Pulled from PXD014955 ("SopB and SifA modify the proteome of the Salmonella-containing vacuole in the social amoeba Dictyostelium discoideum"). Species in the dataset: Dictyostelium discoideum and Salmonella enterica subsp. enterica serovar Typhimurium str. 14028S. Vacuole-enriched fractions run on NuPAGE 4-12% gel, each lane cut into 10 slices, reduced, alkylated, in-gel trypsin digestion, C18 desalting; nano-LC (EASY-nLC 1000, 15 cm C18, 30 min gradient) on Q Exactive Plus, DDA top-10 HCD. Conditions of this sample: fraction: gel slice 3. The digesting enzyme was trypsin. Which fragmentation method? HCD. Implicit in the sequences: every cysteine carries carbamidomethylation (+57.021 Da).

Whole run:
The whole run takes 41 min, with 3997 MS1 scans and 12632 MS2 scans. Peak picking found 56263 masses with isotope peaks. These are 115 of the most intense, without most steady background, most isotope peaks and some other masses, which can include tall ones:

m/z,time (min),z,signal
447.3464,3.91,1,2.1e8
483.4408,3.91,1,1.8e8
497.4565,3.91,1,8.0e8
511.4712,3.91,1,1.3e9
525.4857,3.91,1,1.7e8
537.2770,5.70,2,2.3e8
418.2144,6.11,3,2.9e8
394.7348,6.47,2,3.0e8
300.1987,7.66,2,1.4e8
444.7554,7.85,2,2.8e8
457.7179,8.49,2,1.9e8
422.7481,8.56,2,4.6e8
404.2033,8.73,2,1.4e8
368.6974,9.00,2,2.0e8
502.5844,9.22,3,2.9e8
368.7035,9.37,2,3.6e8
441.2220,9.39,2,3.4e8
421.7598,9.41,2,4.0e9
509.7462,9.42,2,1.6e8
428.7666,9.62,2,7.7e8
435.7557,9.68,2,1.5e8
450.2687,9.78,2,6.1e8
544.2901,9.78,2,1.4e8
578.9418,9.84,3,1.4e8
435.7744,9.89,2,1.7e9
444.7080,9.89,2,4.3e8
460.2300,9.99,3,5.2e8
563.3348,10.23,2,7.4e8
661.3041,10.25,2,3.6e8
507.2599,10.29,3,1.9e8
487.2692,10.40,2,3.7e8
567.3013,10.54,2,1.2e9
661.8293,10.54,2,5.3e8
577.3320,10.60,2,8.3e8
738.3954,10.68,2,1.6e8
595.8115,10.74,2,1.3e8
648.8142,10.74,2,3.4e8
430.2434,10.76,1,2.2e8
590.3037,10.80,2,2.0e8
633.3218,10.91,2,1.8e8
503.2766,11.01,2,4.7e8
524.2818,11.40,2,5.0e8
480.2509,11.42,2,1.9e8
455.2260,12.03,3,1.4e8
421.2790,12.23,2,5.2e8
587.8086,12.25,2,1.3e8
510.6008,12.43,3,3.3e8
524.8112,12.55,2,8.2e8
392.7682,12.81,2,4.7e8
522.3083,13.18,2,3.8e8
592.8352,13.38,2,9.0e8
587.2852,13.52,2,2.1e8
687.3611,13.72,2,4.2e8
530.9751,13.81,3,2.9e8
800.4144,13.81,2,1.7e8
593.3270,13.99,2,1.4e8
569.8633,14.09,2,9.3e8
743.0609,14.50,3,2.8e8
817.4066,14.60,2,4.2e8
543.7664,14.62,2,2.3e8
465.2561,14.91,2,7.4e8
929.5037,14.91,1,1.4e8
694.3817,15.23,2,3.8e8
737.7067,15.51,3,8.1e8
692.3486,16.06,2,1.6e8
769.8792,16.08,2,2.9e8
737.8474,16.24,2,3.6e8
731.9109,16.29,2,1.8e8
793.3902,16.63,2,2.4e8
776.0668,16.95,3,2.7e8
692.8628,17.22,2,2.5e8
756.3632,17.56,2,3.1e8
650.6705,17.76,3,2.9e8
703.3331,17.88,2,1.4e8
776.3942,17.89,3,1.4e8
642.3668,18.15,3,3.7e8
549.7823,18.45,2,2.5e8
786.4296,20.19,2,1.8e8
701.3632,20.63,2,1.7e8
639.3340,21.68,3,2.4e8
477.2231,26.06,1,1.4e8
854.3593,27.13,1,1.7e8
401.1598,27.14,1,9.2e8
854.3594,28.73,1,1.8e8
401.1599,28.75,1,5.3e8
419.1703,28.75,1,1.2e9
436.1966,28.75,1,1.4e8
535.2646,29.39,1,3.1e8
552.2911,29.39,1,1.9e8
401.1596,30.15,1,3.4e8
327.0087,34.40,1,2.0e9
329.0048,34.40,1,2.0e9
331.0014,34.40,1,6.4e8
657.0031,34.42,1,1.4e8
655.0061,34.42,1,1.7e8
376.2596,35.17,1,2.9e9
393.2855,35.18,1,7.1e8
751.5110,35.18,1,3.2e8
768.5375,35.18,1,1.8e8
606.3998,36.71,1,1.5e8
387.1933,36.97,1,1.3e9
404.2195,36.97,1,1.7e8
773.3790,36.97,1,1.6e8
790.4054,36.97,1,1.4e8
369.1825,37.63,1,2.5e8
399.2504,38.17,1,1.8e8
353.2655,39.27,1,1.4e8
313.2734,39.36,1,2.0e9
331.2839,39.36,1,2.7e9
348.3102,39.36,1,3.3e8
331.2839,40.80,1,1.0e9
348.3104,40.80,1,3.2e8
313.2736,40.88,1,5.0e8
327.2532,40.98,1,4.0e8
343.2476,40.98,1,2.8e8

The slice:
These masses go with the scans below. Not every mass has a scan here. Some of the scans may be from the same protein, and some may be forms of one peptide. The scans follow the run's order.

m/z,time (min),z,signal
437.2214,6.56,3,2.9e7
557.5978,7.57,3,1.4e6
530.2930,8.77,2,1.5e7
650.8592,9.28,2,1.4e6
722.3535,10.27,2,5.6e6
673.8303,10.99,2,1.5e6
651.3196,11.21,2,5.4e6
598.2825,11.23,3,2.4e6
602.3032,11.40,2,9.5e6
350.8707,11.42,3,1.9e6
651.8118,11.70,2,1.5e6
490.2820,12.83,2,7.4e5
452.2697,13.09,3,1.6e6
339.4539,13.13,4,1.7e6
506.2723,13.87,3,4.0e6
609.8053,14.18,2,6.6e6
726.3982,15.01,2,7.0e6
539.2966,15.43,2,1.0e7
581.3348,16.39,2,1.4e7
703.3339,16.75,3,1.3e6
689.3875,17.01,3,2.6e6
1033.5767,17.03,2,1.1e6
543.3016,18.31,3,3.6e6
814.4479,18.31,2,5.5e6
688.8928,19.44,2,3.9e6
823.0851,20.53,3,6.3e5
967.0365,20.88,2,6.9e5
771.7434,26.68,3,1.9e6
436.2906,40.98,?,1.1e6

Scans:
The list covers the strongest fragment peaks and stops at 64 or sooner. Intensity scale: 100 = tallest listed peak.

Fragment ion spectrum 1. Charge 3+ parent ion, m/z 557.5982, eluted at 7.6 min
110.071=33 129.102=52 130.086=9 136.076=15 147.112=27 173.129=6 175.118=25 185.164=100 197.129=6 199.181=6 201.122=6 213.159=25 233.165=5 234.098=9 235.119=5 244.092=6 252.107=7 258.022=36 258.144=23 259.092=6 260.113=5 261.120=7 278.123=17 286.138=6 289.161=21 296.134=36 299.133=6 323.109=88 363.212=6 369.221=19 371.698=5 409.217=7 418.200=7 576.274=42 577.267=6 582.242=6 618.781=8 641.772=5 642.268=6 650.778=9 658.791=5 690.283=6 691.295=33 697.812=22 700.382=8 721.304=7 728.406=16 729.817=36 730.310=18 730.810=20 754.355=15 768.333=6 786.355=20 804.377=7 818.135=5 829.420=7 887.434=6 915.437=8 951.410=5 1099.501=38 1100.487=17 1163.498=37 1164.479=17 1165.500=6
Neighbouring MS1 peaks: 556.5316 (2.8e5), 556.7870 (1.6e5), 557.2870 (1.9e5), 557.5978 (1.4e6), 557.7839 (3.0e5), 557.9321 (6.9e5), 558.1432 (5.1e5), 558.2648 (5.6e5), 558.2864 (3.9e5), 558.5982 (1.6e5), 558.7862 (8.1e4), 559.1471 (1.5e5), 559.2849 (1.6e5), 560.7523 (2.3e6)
ID: VLGTHPDM[Oxidation]IDSAENR (99%)
Fragment annotation: {"110.071": "imm. H", "175.118": "y1", "185.164": "a2", "213.159": "b2", "278.123": "int. GTH-H2O", "289.161": "y2", "296.134": "int. GTH", "409.217": "int. LGTH", "418.200": "y3", "576.274": "y5", "582.242": "y10²⁺", "618.781": "y11-CH4SO²⁺", "641.772": "y11-H2O²⁺", "642.268": "y11-NH3²⁺", "650.778": "y11²⁺", "691.295": "y6", "697.812": "y13-CH4SO²⁺", "721.304": "y13-NH3²⁺", "729.817": "y13²⁺", "754.355": "y14-CH4SO²⁺", "786.355": "y14²⁺", "804.377": "y7", "951.410": "y8", "1099.501": "y10-CH4SO", "1163.498": "y10"}

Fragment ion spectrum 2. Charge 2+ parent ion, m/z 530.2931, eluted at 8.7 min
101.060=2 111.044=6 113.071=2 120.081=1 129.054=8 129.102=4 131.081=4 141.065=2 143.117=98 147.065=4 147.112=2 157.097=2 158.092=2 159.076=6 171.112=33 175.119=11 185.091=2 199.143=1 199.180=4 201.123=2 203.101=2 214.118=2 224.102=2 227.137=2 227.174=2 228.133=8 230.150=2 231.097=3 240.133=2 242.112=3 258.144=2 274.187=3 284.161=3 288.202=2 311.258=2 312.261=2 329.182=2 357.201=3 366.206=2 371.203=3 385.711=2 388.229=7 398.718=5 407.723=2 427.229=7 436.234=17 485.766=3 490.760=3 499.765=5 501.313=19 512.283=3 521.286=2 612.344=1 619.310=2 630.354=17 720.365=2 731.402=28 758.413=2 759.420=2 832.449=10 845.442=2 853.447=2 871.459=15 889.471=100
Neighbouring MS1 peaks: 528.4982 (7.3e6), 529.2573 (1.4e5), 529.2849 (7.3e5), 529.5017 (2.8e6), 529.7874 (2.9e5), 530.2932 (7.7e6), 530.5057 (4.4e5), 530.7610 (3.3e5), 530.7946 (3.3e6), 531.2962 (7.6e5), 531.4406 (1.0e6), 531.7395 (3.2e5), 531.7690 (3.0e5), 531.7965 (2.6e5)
ID: AVGTTELNVR (99%)
Fragment annotation: {"129.102": "int. VG-CO", "131.081": "int. GT-CO", "141.065": "int. GT-H2O", "143.117": "a2", "157.097": "int. VG", "158.092": "y1-NH3", "159.076": "int. GT", "171.112": "b2", "175.119": "y1", "185.091": "int. TT-H2O", "203.101": "int. TT", "214.118": "int. NV", "228.133": "b3", "231.097": "int. TE", "240.133": "int. VGT-H2O", "258.144": "int. VGT", "274.187": "y2", "329.182": "b4", "357.201": "y6-H2O²⁺", "366.206": "y6²⁺", "371.203": "y3-NH3", "388.229": "y3", "407.723": "y7-H2O²⁺", "436.234": "y8-H2O²⁺", "485.766": "y9-H2O²⁺", "501.313": "y4", "521.286": "parent-H2O²⁺", "612.344": "y5-H2O", "630.354": "y5", "731.402": "y6", "832.449": "y7", "871.459": "y8-H2O", "889.471": "y8"}

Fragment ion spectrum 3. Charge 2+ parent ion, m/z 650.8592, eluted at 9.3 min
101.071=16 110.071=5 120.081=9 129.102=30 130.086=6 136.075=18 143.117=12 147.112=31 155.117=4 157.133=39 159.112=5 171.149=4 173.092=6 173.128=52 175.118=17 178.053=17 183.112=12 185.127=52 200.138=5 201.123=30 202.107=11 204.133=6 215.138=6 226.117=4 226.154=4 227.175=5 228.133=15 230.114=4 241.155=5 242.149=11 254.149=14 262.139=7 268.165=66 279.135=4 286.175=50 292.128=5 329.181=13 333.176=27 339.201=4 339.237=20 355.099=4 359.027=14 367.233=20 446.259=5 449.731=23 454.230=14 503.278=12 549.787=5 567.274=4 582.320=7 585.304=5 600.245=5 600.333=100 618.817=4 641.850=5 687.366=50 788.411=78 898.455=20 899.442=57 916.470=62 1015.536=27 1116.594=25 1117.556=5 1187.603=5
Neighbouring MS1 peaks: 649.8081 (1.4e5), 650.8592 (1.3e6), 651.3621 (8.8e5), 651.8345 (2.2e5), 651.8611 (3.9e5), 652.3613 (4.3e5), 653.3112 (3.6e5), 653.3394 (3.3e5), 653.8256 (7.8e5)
ID: IATVQTSPGLADK (99%)
Fragment annotation: {"101.071": "imm. Q", "129.102": "y1-H2O", "130.086": "y1-NH3", "147.112": "y1", "157.133": "a2", "173.092": "int. AT", "173.128": "int. TV-CO", "183.112": "int. TV-H2O", "185.127": "b2", "200.138": "int. VQ-CO", "201.123": "int. TV", "228.133": "int. VQ", "230.114": "int. QT", "242.149": "int. GLA", "262.139": "y2", "268.165": "b3-H2O", "286.175": "b3", "329.181": "int. TVQ", "333.176": "y3", "339.201": "int. PGLA", "367.233": "b4-H2O", "446.259": "y4", "449.731": "y9-H2O²⁺", "454.230": "int. PGLAD", "503.278": "y5", "549.787": "y11-H2O²⁺", "582.320": "y6-H2O", "585.304": "y12-H2O²⁺", "600.333": "y6", "641.850": "parent-H2O²⁺", "687.366": "y7", "788.411": "y8", "898.455": "y9-H2O", "899.442": "y9-NH3", "916.470": "y9", "1015.536": "y10", "1116.594": "y11"}

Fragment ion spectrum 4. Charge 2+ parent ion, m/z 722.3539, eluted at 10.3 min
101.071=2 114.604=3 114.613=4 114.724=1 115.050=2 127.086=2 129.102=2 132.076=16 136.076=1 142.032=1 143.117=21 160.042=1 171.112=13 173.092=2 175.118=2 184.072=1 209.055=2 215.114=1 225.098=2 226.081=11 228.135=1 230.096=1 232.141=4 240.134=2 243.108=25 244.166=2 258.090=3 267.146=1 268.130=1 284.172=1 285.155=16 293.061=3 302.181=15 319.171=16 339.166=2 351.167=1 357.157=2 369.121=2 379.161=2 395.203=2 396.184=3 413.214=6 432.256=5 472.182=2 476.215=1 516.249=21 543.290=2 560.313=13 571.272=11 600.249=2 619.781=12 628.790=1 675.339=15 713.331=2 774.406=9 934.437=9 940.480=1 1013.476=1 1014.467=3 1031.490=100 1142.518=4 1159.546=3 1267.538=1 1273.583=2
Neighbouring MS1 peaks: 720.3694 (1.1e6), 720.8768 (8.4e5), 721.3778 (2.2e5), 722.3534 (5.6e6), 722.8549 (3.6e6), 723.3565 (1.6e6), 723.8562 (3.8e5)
ID: GLNQPCVDQISGR (99%)
Fragment annotation: {"101.071": "imm. Q", "143.117": "a2", "171.112": "b2", "175.118": "y1", "215.114": "y2-NH3", "228.135": "int. LN", "230.096": "int. PC-CO", "232.141": "y2", "243.108": "int. NQ", "258.090": "int. PC", "267.146": "b3-H2O", "268.130": "b3-NH3", "285.155": "b3", "319.171": "y3", "357.157": "int. PCV", "395.203": "b4-H2O", "396.184": "b4-NH3", "413.214": "b4", "432.256": "y4", "472.182": "int. PCVD", "516.249": "y9²⁺", "543.290": "y5-NH3", "560.313": "y5", "571.272": "y10-H2O²⁺", "628.790": "y11-NH3²⁺", "675.339": "y6", "713.331": "int. PCVDQI", "774.406": "y7", "934.437": "y8", "1013.476": "y9-H2O", "1014.467": "y9-NH3", "1031.490": "y9", "1142.518": "y10-NH3", "1159.546": "y10", "1273.583": "y11"}

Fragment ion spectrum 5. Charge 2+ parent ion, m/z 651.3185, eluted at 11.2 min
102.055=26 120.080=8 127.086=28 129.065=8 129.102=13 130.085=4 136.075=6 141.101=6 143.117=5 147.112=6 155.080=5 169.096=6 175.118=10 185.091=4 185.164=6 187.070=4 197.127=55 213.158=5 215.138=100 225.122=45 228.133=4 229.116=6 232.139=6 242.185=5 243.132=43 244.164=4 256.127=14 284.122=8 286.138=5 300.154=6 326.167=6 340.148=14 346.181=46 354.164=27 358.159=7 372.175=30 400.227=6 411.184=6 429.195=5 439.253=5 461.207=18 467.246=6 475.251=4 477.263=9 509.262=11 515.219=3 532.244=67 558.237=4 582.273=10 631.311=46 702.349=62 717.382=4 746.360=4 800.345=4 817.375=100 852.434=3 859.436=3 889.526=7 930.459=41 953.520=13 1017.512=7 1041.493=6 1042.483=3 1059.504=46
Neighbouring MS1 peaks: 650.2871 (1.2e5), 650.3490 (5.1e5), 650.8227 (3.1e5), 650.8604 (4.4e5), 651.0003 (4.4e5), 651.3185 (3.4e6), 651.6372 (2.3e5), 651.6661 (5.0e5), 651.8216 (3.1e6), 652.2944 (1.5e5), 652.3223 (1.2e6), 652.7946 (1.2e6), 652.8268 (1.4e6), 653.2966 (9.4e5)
ID: EIEIDAVADNGR (99%)
Fragment annotation: {"102.055": "a1", "175.118": "y1", "187.070": "int. DA", "215.138": "a2", "225.122": "b2-H2O", "229.116": "int. ID", "232.139": "y2", "243.132": "b2", "286.138": "int. DAV", "300.154": "int. IDA", "340.148": "int. EID-H2O", "346.181": "y3", "354.164": "b3-H2O", "358.159": "int. EID", "372.175": "b3", "429.195": "int. EIDA", "461.207": "y4", "467.246": "b4-H2O", "515.219": "y5-NH3", "532.244": "y5", "582.273": "b5-H2O", "631.311": "y6", "702.349": "y7", "800.345": "y8-NH3", "817.375": "y8", "930.459": "y9", "1041.493": "y10-H2O", "1042.483": "y10-NH3", "1059.504": "y10"}

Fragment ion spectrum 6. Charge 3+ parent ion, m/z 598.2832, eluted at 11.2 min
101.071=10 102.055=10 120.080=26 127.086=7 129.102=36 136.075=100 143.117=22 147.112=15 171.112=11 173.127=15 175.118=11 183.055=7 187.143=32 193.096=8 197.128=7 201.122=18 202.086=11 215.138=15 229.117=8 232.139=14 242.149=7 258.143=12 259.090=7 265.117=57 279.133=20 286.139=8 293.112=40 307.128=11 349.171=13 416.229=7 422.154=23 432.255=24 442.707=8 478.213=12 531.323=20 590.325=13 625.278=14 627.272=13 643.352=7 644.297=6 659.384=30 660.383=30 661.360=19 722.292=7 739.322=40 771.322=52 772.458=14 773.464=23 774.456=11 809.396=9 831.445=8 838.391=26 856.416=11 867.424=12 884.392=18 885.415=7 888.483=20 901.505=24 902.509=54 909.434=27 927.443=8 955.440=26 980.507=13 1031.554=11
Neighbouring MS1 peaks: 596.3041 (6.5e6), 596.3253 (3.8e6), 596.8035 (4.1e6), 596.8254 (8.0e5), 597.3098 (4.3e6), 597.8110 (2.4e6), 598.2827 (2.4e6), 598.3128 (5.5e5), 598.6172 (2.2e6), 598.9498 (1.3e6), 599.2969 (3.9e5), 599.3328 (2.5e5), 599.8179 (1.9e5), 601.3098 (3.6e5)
ID: ERDPESGLAVNFESDK (99%)
Fragment annotation: {"102.055": "a1", "120.080": "imm. F", "129.102": "y1-H2O", "147.112": "y1", "242.149": "int. GLA", "258.143": "int. SGL", "349.171": "y3", "442.707": "b8²⁺", "478.213": "y4", "625.278": "y5", "627.272": "b5", "722.292": "y6-NH3", "739.322": "y6", "771.322": "b7", "838.391": "y7", "909.434": "y8", "927.443": "a9", "955.440": "b9"}

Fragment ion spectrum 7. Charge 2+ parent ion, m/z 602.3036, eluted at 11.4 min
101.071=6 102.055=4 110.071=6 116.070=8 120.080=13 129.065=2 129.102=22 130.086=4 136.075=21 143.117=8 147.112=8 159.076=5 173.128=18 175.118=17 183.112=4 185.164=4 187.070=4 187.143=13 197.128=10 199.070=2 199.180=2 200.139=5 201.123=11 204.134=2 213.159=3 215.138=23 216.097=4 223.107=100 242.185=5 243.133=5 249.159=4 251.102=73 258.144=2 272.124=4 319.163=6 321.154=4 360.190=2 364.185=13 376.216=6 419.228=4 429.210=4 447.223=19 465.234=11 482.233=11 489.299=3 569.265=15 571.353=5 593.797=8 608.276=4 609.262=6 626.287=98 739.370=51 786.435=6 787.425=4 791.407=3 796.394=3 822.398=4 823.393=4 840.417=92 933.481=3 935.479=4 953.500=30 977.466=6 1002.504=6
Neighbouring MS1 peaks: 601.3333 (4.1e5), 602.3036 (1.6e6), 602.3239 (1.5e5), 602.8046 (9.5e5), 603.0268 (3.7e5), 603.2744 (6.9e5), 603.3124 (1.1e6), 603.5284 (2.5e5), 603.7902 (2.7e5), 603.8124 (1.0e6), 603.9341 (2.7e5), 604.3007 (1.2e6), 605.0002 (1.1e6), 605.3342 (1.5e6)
ID: SYITLGSGSYR (99%)
Fragment annotation: {"136.075": "imm. Y", "175.118": "y1", "187.143": "int. IT-CO", "197.128": "int. IT-H2O", "215.138": "int. IT", "223.107": "a2", "251.102": "b2", "258.144": "int. LGS", "321.154": "y2-NH3", "364.185": "b3", "447.223": "b4-H2O", "465.234": "b4", "482.233": "y4", "569.265": "y5", "608.276": "y6-H2O", "609.262": "y6-NH3", "626.287": "y6", "739.370": "y7", "823.393": "y8-NH3", "840.417": "y8", "953.500": "y9"}

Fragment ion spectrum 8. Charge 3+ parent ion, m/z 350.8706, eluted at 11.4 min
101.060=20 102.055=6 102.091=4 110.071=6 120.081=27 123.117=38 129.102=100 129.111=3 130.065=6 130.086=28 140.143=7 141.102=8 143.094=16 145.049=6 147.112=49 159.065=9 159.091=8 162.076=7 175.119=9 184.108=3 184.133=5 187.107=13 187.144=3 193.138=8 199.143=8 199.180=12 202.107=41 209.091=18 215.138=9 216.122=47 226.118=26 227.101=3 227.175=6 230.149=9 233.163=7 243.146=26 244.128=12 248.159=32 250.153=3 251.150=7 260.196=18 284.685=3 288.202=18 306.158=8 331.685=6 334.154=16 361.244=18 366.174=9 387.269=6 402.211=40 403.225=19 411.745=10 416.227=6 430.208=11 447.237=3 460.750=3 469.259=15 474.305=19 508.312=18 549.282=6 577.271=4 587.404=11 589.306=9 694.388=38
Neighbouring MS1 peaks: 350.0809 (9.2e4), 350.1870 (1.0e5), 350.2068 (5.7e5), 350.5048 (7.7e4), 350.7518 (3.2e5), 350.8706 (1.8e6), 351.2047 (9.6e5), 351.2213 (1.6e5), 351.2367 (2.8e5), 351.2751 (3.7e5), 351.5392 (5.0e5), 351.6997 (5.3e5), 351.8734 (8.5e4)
ID: IDKWFLTK (99%)
Fragment annotation: {"120.081": "imm. F", "129.102": "y1-H2O", "130.086": "y1-NH3", "147.112": "y1", "159.091": "imm. W", "230.149": "y2-H2O", "248.159": "y2", "361.244": "y3", "411.745": "y6²⁺", "430.208": "int. DKW", "447.237": "int. WFL", "460.750": "y7-NH3²⁺", "469.259": "y7²⁺", "508.312": "y4", "577.271": "int. DKWF", "694.388": "y5"}

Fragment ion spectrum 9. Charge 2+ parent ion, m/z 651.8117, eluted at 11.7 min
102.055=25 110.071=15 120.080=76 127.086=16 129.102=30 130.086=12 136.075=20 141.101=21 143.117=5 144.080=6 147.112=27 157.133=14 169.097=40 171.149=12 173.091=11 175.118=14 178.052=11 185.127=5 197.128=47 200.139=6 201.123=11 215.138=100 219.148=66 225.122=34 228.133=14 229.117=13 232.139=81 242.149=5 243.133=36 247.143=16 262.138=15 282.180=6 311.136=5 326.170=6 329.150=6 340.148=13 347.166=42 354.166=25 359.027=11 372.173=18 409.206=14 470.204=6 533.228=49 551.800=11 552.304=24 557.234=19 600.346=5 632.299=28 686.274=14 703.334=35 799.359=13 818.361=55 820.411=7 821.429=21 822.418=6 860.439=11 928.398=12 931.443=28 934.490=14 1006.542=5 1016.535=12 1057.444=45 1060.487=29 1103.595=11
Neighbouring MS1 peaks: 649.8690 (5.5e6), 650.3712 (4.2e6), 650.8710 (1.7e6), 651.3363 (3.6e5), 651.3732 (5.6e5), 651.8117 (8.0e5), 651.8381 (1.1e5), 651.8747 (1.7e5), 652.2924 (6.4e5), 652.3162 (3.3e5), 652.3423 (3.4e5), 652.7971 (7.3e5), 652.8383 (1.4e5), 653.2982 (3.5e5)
Compared with scan 5, this peptide measures about 0.99 Da heavier. The peaks in common include scan 5's b2, b3, y1 and y2. Shifted by that mass: that scan's y3 to 347.166, y5 to 533.228, y6 to 632.299, y7 to 703.334, y8 to 818.361.
ID: EIEIDAVADN[Deamidated]GR (99%)
Fragment annotation: {"102.055": "a1", "175.118": "y1", "201.123": "int. ID-CO", "215.138": "a2", "225.122": "b2-H2O", "229.117": "int. ID", "232.139": "y2", "242.149": "int. AVA", "243.133": "b2", "347.166": "y3", "354.166": "b3-H2O", "372.173": "b3", "533.228": "y5", "632.299": "y6", "703.334": "y7", "818.361": "y8", "931.443": "y9", "1060.487": "y10"}

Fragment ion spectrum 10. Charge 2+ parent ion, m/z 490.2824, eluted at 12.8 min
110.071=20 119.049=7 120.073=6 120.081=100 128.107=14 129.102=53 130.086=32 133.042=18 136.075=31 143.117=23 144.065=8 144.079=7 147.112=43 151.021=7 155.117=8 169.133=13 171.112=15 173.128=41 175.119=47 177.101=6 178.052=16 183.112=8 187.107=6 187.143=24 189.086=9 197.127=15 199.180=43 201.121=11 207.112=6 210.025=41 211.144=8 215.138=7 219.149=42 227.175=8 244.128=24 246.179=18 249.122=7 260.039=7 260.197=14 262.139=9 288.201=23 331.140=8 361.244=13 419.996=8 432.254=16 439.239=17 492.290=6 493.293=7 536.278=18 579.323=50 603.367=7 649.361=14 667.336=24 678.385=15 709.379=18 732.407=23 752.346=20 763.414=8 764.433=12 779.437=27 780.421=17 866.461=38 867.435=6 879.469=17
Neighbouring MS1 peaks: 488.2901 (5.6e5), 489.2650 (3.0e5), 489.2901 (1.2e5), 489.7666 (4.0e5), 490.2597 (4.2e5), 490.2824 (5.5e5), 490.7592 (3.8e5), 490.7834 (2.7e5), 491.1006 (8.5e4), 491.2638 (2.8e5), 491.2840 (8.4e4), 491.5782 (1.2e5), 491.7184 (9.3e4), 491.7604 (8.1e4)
ID: ISTVFSGLR (98%)
Fragment annotation: {"120.081": "imm. F", "173.128": "a2", "175.119": "y1", "183.112": "b2-H2O", "201.121": "b2", "288.201": "y2", "432.254": "y4", "579.323": "y5", "678.385": "y6", "779.437": "y7", "866.461": "y8"}

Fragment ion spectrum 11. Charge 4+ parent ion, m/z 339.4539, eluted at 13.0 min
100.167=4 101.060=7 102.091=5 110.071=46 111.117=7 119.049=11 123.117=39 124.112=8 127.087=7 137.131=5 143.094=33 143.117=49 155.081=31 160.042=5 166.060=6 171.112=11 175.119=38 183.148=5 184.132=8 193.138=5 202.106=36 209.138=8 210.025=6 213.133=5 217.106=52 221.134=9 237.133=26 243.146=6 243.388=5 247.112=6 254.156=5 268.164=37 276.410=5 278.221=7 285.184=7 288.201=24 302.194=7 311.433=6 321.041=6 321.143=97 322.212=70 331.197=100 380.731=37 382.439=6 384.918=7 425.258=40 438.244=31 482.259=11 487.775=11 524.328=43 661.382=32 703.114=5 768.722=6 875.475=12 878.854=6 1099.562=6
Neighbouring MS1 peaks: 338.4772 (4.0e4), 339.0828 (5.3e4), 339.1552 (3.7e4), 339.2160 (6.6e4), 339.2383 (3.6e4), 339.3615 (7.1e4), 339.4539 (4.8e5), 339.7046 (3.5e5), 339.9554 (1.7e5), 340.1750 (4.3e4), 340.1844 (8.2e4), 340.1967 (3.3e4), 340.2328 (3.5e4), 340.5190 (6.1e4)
ID: LPGLVDVHVHLR (99%)
Fragment annotation: {"110.071": "imm. H", "127.087": "int. PG-CO", "143.117": "int. GL-CO", "155.081": "int. PG", "171.112": "int. GL", "175.119": "y1", "183.148": "a2", "209.138": "int. VH-CO", "213.133": "y3²⁺", "221.134": "y5³⁺", "237.133": "int. VH", "254.156": "y6³⁺", "268.164": "b3", "288.201": "y2", "331.197": "y5²⁺", "380.731": "y6²⁺", "425.258": "y3", "438.244": "y7²⁺", "482.259": "int. PGLVD", "487.775": "y8²⁺", "524.328": "y4", "661.382": "y5", "875.475": "y7"}

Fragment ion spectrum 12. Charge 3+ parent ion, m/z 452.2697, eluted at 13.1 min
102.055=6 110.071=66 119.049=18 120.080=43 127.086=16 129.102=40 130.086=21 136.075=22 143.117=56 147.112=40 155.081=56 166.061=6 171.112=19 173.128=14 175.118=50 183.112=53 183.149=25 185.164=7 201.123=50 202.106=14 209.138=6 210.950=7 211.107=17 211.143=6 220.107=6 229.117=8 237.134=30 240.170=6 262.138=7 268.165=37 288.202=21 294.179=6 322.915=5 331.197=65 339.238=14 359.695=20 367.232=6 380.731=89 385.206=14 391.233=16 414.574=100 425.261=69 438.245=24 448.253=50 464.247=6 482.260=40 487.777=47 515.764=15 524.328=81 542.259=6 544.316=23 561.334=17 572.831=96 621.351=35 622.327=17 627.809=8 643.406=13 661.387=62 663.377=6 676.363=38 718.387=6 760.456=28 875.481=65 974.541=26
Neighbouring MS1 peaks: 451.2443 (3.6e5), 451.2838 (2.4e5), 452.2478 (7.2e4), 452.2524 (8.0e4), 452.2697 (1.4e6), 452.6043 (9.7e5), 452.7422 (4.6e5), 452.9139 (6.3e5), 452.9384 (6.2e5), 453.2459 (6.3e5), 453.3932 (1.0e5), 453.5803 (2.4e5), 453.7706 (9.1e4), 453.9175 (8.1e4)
The same neutral mass as scan 11, at another charge and at about the same time. Shared peaks include scan 11's y3, y4, y5, y5²⁺, y6²⁺, y7, y7²⁺ and y8²⁺.
ID: LPGLVDVHVHLR (99%)
Fragment annotation: {"110.071": "imm. H", "127.086": "int. PG-CO", "143.117": "int. GL-CO", "155.081": "int. PG", "171.112": "int. GL", "175.118": "y1", "183.149": "a2", "209.138": "int. VH-CO", "211.143": "b2", "237.134": "int. VH", "240.170": "a3", "268.165": "b3", "288.202": "y2", "331.197": "y5²⁺", "367.232": "int. PGLV", "380.731": "y6²⁺", "385.206": "int. GLVD", "414.574": "y11³⁺", "425.261": "y3", "438.245": "y7²⁺", "482.260": "int. PGLVD", "487.777": "y8²⁺", "524.328": "y4", "544.316": "y9²⁺", "572.831": "y10²⁺", "621.351": "y11²⁺", "661.387": "y5", "760.456": "y6", "875.481": "y7", "974.541": "y8"}

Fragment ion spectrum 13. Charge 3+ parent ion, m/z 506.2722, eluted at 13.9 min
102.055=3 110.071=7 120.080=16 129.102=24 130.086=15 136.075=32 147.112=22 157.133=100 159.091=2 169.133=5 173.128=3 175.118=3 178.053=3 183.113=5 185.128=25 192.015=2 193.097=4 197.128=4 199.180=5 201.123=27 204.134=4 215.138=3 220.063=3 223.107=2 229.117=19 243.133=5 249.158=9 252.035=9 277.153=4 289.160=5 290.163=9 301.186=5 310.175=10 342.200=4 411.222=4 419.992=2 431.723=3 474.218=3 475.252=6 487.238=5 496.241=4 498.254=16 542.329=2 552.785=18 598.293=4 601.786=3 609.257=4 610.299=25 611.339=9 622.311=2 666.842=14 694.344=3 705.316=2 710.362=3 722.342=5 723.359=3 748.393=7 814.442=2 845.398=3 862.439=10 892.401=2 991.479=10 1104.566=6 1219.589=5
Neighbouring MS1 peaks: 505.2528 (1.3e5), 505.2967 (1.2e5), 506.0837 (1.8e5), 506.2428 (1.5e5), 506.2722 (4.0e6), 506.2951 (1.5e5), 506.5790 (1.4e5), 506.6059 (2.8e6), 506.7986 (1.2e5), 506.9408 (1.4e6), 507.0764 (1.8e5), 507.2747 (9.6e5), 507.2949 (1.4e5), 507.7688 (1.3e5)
ID: AIIDLENHLSTYK (99%)
Fragment annotation: {"102.055": "imm. E", "110.071": "imm. H", "129.102": "y1-H2O", "130.086": "y1-NH3", "136.075": "imm. Y", "147.112": "y1", "157.133": "a2", "173.128": "int. LS-CO", "183.113": "int. LS-H2O", "185.128": "b2", "201.123": "int. LS", "215.138": "int. LE-CO", "229.117": "int. ID", "243.133": "int. LE", "310.175": "y2", "342.200": "int. IID", "411.222": "y3", "431.723": "y7²⁺", "487.238": "y8-H2O²⁺", "496.241": "y8²⁺", "498.254": "y4", "552.785": "y9²⁺", "601.786": "y10-NH3²⁺", "610.299": "y10²⁺", "611.339": "y5", "666.842": "y11²⁺", "748.393": "y6", "862.439": "y7", "991.479": "y8", "1104.566": "y9", "1219.589": "y10"}

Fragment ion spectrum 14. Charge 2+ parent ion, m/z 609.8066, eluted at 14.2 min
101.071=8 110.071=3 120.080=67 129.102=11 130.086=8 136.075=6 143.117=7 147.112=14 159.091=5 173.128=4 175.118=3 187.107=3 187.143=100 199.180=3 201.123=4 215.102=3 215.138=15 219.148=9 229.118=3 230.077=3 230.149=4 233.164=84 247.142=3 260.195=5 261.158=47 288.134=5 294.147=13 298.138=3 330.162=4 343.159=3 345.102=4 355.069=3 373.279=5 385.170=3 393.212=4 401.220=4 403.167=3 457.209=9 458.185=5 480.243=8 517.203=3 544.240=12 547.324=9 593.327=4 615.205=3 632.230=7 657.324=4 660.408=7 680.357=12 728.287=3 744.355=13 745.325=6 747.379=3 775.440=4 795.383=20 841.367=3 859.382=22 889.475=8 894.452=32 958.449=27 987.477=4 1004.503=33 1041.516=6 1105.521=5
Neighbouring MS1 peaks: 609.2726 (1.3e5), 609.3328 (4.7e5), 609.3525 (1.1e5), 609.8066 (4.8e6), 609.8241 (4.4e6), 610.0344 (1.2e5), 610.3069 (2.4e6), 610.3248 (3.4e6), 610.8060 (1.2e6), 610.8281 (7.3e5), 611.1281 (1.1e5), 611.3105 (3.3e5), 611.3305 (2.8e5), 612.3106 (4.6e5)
ID: LFVDSLSYM[Oxidation]K (99%)
Fragment annotation: {"120.080": "imm. F", "129.102": "y1-H2O", "130.086": "y1-NH3", "136.075": "imm. Y", "147.112": "y1", "173.128": "int. SL-CO", "187.107": "int. VD-CO", "201.123": "int. SL", "215.102": "int. VD", "219.148": "int. FV-CO", "230.149": "y2-CH4SO", "233.164": "a2", "247.142": "int. FV", "261.158": "b2", "294.147": "y2", "393.212": "y3-CH4SO", "457.209": "y3", "480.243": "y4-CH4SO", "544.240": "y4", "593.327": "y5-CH4SO", "657.324": "y5", "680.357": "y6-CH4SO", "744.355": "y6", "795.383": "y7-CH4SO", "841.367": "y7-H2O", "859.382": "y7", "894.452": "y8-CH4SO", "958.449": "y8", "1041.516": "y9-CH4SO", "1105.521": "y9"}

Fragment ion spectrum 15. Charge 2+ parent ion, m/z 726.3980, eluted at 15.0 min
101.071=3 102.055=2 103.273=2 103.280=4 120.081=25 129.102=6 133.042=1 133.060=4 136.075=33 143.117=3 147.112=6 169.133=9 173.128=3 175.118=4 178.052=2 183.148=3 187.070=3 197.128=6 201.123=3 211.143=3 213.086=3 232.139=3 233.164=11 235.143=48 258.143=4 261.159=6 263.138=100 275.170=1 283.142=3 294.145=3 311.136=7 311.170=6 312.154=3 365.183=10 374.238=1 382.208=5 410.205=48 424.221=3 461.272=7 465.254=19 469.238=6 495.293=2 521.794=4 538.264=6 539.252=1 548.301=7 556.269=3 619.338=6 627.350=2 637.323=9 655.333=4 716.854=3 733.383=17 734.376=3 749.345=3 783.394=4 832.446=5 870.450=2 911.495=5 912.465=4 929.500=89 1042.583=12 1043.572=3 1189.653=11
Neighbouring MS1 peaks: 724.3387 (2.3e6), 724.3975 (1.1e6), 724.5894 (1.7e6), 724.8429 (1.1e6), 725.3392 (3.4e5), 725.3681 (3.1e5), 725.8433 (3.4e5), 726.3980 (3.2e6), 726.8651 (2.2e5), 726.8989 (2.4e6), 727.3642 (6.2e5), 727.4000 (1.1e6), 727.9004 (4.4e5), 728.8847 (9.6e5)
ID: VYFLPVNASSVQK (99%)
Fragment annotation: {"101.071": "imm. Q", "120.081": "imm. F", "129.102": "y1-H2O", "136.075": "imm. Y", "147.112": "y1", "169.133": "int. PV-CO", "183.148": "int. LP-CO", "197.128": "int. PV", "211.143": "int. LP", "233.164": "int. FL-CO", "235.143": "a2", "258.143": "y2-NH3", "261.159": "int. FL", "263.138": "b2", "275.170": "y2", "283.142": "int. YF-CO", "311.136": "int. YF", "311.170": "int. PVN", "374.238": "y3", "382.208": "a3", "410.205": "b3", "424.221": "int. YFL", "461.272": "y4", "465.254": "y9²⁺", "469.238": "int. PVNAS", "521.794": "y10²⁺", "548.301": "y5", "556.269": "int. PVNASS", "619.338": "y6", "733.383": "y7", "832.446": "y8", "911.495": "y9-H2O", "929.500": "y9", "1042.583": "y10", "1189.653": "y11"}

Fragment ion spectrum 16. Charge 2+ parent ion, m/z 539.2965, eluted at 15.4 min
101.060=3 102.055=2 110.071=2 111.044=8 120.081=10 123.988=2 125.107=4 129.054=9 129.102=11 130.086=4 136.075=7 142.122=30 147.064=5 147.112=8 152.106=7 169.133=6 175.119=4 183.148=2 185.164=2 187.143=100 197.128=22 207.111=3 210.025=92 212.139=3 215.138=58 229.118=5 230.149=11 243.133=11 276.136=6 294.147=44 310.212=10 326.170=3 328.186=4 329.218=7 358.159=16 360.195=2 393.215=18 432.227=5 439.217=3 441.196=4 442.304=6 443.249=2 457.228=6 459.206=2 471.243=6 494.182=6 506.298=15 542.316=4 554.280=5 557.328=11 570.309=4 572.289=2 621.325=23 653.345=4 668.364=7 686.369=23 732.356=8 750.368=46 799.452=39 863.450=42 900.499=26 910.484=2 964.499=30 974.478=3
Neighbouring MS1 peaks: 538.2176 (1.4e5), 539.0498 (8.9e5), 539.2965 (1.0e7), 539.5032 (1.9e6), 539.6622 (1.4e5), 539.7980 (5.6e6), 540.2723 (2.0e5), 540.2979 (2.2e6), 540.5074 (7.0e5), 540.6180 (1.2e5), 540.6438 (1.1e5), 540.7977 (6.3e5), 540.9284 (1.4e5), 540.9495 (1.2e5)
ID: ITIEDLVM[Oxidation]K (99%)
Fragment annotation: {"102.055": "imm. E", "129.102": "y1-H2O", "130.086": "y1-NH3", "147.112": "y1", "187.143": "a2", "197.128": "b2-H2O", "215.138": "b2", "229.118": "int. DL", "230.149": "y2-CH4SO", "243.133": "int. IE", "276.136": "y2-H2O", "294.147": "y2", "310.212": "b3-H2O", "328.186": "int. DLV", "329.218": "y3-CH4SO", "358.159": "int. IED", "360.195": "int. LVM[Oxidation]", "393.215": "y3", "432.227": "y7²⁺", "457.228": "int. EDLV", "459.206": "int. TIED", "471.243": "int. IEDL", "506.298": "y4", "554.280": "b5-H2O", "557.328": "y5-CH4SO", "572.289": "b5", "621.325": "y5", "686.369": "y6-CH4SO", "732.356": "y6-H2O", "750.368": "y6", "799.452": "y7-CH4SO", "863.450": "y7", "900.499": "y8-CH4SO", "964.499": "y8"}

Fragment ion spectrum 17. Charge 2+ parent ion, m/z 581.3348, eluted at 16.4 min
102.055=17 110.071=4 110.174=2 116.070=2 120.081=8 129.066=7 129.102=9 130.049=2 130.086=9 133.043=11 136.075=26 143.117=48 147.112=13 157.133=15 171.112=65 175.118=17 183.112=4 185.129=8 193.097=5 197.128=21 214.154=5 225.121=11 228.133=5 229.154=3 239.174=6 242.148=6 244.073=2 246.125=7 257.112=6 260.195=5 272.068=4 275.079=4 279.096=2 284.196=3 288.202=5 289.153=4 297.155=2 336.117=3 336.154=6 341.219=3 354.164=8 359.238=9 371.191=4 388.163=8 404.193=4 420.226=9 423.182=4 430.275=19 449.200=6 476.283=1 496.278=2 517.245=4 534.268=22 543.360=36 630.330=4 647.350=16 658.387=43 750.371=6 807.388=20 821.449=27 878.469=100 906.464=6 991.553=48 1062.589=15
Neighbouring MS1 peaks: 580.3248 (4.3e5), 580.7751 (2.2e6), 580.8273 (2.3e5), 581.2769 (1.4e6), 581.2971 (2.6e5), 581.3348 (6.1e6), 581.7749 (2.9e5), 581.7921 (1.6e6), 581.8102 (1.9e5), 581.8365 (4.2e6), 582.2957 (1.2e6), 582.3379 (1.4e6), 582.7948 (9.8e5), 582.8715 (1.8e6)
ID: VALGYDLAALR (99%)
Fragment annotation: {"136.075": "imm. Y", "143.117": "a2", "157.133": "int. AL-CO", "171.112": "b2", "175.118": "y1", "185.129": "int. AL", "242.148": "int. ALG", "279.096": "int. YD", "284.196": "b3", "288.202": "y2", "336.117": "int. GYD", "341.219": "b4", "359.238": "y3", "371.191": "int. DLAA", "430.275": "y4", "449.200": "int. LGYD", "496.278": "y9²⁺", "543.360": "y5", "658.387": "y6", "821.449": "y7", "878.469": "y8", "991.553": "y9", "1062.589": "y10"}

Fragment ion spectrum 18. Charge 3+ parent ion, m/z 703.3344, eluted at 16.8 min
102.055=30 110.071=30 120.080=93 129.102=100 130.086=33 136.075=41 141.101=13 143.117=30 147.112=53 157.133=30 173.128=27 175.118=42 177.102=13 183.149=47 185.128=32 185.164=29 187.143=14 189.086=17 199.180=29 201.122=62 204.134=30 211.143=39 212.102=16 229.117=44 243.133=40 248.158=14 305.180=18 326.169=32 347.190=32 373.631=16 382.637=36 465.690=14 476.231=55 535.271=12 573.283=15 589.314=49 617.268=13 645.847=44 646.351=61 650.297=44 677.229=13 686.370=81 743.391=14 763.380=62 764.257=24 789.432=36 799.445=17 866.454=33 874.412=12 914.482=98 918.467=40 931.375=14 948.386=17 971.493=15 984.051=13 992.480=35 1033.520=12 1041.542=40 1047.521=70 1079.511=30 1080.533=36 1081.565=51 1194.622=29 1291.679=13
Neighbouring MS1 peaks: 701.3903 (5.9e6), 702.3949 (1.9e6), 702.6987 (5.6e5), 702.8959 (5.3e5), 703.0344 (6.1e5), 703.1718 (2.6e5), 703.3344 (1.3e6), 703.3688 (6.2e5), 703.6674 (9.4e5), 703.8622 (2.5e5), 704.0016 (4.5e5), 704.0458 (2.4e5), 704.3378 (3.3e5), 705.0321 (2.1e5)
ID: IAPSM[Oxidation]ACNSLEESLIEAEK (99%)
Fragment annotation: {"102.055": "imm. E", "129.102": "y1-H2O", "130.086": "y1-NH3", "147.112": "y1", "157.133": "a2", "185.128": "b2", "347.190": "y3", "476.231": "y4", "589.314": "y5", "677.229": "int. PSM[Oxidation]ACN", "789.432": "y7", "918.467": "y8", "931.375": "b9-NH3", "948.386": "b9", "1047.521": "y9"}

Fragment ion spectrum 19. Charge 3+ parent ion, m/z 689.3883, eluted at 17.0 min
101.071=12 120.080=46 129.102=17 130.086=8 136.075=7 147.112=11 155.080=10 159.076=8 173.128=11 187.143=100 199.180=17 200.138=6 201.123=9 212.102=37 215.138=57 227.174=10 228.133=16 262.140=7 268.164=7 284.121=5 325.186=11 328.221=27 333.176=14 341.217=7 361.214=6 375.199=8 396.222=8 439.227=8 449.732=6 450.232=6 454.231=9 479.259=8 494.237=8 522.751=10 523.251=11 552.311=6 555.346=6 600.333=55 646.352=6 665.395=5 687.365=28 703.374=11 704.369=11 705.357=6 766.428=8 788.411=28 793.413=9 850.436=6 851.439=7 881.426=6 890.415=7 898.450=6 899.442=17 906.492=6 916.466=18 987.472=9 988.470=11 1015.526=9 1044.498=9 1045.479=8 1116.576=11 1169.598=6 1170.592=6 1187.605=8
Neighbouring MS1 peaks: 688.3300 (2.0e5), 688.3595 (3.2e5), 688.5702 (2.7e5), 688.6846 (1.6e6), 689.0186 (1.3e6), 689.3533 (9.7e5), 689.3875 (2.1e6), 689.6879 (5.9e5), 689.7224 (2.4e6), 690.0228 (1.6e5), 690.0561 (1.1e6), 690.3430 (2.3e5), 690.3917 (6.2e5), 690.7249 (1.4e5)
Compared with scan 3, the neutral mass is about 765.44 Da heavier. Shared peaks include scan 3's y2, y3, y6, y7, y8, y9, y10 and y11.
ID: TILINPNIATVQTSPGLADK (99%)
Fragment annotation: {"101.071": "imm. Q", "129.102": "y1-H2O", "130.086": "y1-NH3", "147.112": "y1", "155.080": "int. PG", "173.128": "int. TV-CO", "187.143": "a2", "199.180": "int. IL-CO", "200.138": "int. IN-CO", "201.123": "int. TV", "212.102": "int. NP", "215.138": "b2", "227.174": "int. IL", "228.133": "int. IN", "262.140": "y2", "268.164": "int. PGL", "325.186": "int. INP", "328.221": "b3", "333.176": "y3", "341.217": "int. LIN", "396.222": "int. PNIA", "439.227": "int. INPN", "449.732": "y9-H2O²⁺", "450.232": "y9-H2O²⁺+i", "555.346": "b5", "600.333": "y6", "687.365": "y7", "788.411": "y8", "898.450": "y9-H2O", "899.442": "y9-NH3", "916.466": "y9", "1015.526": "y10", "1116.576": "y11", "1169.598": "y12-H2O", "1170.592": "y12-NH3"}

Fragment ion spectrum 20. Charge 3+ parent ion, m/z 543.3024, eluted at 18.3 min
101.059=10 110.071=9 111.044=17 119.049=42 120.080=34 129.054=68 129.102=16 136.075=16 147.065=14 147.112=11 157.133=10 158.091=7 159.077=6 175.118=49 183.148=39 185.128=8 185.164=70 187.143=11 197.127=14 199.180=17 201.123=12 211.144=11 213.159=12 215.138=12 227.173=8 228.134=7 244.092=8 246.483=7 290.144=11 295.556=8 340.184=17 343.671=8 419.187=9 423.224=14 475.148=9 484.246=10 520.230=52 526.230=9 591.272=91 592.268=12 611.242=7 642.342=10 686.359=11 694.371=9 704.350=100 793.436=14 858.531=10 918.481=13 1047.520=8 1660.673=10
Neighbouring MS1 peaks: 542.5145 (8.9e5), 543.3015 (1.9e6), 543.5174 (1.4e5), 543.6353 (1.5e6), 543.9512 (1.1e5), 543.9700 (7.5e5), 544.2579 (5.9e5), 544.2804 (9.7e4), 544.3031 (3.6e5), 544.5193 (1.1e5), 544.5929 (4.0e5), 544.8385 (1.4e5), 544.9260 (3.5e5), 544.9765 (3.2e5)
ID: VLGTPIETIIATEDR (99%)
Fragment annotation: {"157.133": "int. IA-CO", "158.091": "y1-NH3", "159.077": "int. GT", "175.118": "y1", "183.148": "int. PI-CO", "185.128": "int. IA", "185.164": "a2", "187.143": "int. TI-CO", "197.127": "int. TI-H2O", "199.180": "int. II-CO", "211.144": "int. PI", "213.159": "b2", "215.138": "int. TI", "227.173": "int. II", "290.144": "y2", "340.184": "int. PIE", "343.671": "y6-H2O²⁺", "419.187": "y3", "520.230": "y4", "591.272": "y5", "704.350": "y6", "793.436": "b8-H2O", "918.481": "y8", "1047.520": "y9"}

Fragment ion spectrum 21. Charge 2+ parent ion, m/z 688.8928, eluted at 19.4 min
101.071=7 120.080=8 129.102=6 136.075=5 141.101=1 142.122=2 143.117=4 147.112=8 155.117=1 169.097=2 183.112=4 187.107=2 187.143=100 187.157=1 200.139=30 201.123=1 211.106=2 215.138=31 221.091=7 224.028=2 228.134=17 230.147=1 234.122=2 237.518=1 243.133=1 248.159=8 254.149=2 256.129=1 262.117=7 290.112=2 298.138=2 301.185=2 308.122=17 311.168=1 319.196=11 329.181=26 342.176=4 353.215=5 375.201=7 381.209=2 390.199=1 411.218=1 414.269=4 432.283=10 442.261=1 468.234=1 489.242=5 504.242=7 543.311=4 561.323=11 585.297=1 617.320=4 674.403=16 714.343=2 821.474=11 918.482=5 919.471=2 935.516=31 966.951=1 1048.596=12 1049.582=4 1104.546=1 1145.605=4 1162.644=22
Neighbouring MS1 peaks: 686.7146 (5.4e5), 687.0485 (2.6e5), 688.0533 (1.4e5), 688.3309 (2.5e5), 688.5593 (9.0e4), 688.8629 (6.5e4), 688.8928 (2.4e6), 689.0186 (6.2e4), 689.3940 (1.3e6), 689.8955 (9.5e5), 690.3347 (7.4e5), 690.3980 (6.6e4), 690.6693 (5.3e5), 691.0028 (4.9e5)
ID: TLNINFIELATK (99%)
Fragment annotation: {"120.080": "imm. F", "129.102": "y1-H2O", "147.112": "y1", "187.143": "a2", "200.139": "int. LN-CO", "215.138": "b2", "228.134": "int. LN", "230.147": "y2-H2O", "234.122": "int. NF-CO", "243.133": "int. IE", "248.159": "y2", "262.117": "int. NF", "301.185": "a3", "311.168": "b3-H2O", "319.196": "y3", "329.181": "b3", "342.176": "int. NIN", "375.201": "int. INF", "390.199": "int. FIE", "414.269": "y4-H2O", "432.283": "y4", "442.261": "b4", "489.242": "int. NINF", "504.242": "int. NFIE", "543.311": "y5-H2O", "561.323": "y5", "674.403": "y6", "821.474": "y7", "918.482": "y8-NH3", "935.516": "y8", "1048.596": "y9", "1145.605": "y10-NH3", "1162.644": "y10"}

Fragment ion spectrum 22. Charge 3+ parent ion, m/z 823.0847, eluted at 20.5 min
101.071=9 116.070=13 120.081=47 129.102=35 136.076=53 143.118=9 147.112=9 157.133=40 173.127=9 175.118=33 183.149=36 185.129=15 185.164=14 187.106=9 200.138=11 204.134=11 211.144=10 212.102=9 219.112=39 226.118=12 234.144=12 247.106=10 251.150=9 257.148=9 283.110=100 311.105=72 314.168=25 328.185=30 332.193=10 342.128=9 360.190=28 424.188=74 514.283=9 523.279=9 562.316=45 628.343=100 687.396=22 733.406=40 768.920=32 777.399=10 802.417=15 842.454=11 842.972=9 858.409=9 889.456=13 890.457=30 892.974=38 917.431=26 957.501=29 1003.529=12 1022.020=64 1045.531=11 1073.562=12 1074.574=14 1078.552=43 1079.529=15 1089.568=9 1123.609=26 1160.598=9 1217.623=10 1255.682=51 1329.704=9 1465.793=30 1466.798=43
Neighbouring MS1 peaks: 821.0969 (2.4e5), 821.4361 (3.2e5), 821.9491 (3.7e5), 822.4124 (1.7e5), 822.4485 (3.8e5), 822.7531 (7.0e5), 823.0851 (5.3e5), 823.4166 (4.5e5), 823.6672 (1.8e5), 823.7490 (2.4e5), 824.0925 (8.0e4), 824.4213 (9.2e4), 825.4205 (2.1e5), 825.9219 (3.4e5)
ID: M[Oxidation]YLEETFAPLPLKDDINVWR with an M+1 precursor (99%)
Fragment annotation: {"120.081": "imm. F", "136.076": "imm. Y", "175.118": "y1", "183.149": "int. PL-CO", "211.144": "int. PL", "219.112": "int. FA", "247.106": "b2-CH4SO", "283.110": "a2", "311.105": "b2", "360.190": "b3-CH4SO", "424.188": "b3", "523.279": "y8²⁺", "628.343": "y10²⁺", "687.396": "y5", "733.406": "y12²⁺", "768.920": "y13²⁺", "802.417": "y6", "842.454": "y14²⁺", "892.974": "y15²⁺", "917.431": "y7", "957.501": "y16²⁺", "1022.020": "y17²⁺", "1045.531": "y8", "1078.552": "y18²⁺", "1255.682": "y10", "1465.793": "y12", "1466.798": "y12+i"}

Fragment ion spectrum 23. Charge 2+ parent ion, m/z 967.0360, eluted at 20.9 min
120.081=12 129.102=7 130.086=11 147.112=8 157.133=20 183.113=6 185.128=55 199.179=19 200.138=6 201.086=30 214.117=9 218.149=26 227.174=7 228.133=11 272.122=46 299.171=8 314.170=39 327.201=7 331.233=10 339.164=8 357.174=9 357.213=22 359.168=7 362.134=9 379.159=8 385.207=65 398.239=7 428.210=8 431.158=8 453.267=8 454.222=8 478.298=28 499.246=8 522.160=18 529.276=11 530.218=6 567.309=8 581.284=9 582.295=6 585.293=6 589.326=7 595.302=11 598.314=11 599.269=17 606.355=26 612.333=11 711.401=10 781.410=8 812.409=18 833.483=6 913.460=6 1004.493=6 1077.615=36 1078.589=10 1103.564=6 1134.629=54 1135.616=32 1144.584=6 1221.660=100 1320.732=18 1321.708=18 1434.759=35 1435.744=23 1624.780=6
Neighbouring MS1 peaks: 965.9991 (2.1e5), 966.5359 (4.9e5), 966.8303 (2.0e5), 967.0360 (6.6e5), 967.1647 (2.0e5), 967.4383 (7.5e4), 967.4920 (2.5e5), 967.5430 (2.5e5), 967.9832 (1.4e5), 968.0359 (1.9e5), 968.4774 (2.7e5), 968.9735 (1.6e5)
ID: IAEALNVSGPFNIQFIAK with an M+1 precursor (99%)
Fragment annotation: {"120.081": "imm. F", "129.102": "y1-H2O", "130.086": "y1-NH3", "147.112": "y1", "157.133": "a2", "185.128": "b2", "200.138": "y2-H2O", "201.086": "int. AE", "214.117": "int. NV", "218.149": "y2", "228.133": "int. LN", "272.122": "int. AEA", "299.171": "int. ALN", "314.170": "b3", "327.201": "int. LNV", "331.233": "y3", "357.213": "a4", "359.168": "int. PFN", "385.207": "b4", "398.239": "int. ALNV", "428.210": "int. EALN", "478.298": "y4", "595.302": "b6-NH3", "606.355": "y5", "612.333": "b6", "711.401": "b7", "781.410": "b8-NH3", "833.483": "y7", "1077.615": "y9", "1134.629": "y10", "1221.660": "y11", "1320.732": "y12", "1434.759": "y13"}

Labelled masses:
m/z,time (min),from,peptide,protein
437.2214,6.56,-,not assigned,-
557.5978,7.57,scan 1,VLGTHPDM[Oxidation]IDSAENR,pyr1-3
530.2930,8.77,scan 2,AVGTTELNVR,pyr1-3
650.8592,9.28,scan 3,IATVQTSPGLADK,pyr1-3
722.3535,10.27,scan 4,GLNQPCVDQISGR,pyr1-3
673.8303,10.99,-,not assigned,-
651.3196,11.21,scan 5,EIEIDAVADNGR,pyr1-3
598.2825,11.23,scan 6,ERDPESGLAVNFESDK,pyr1-3
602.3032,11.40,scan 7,SYITLGSGSYR,pyr1-3
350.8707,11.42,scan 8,IDKWFLTK,pyr1-3
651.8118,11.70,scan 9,EIEIDAVADN[Deamidated]GR,pyr1-3
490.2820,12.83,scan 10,ISTVFSGLR,WD-40 repeat-containing protein (B0G145)
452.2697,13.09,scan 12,LPGLVDVHVHLR,pyr1-3
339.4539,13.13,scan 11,LPGLVDVHVHLR,pyr1-3
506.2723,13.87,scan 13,AIIDLENHLSTYK,pyr1-3
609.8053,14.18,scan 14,LFVDSLSYM[Oxidation]K,pyr1-3
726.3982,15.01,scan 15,VYFLPVNASSVQK,pyr1-3
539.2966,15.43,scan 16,ITIEDLVM[Oxidation]K,pyr1-3
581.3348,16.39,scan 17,VALGYDLAALR,pyr1-3
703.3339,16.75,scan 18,IAPSM[Oxidation]ACNSLEESLIEAEK,pyr1-3
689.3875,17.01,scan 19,TILINPNIATVQTSPGLADK,pyr1-3
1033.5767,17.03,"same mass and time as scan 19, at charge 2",TILINPNIATVQTSPGLADK,pyr1-3
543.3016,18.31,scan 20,VLGTPIETIIATEDR,pyr1-3
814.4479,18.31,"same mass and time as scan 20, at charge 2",VLGTPIETIIATEDR,pyr1-3
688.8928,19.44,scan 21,TLNINFIELATK,pyr1-3
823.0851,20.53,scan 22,M[Oxidation]YLEETFAPLPLKDDINVWR with an M+1 precursor,pyr1-3
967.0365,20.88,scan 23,IAEALNVSGPFNIQFIAK with an M+1 precursor,pyr1-3
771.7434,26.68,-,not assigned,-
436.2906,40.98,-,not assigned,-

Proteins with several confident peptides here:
- Scans 1, 2, 3, 4, 5, 6, 7, 8, 9, 11, 12, 13, 14, 15, 16, 17, 18, 19, 20, 21, 22 and 23: 20 peptides of Multifunctional protein pyr1-3 (pyr1-3, P20054). These scans cover residues 74-89, 298-310, 441-473, 512-526, 540-558, 720-730, 845-852, 855-867, 893-902, 948-958, 1051-1065, 1151-1162, 1206-1223, 1246-1257, 1444-1453, 1472-1483, 1565-1584 and 1732-1740 of its 2225 residues.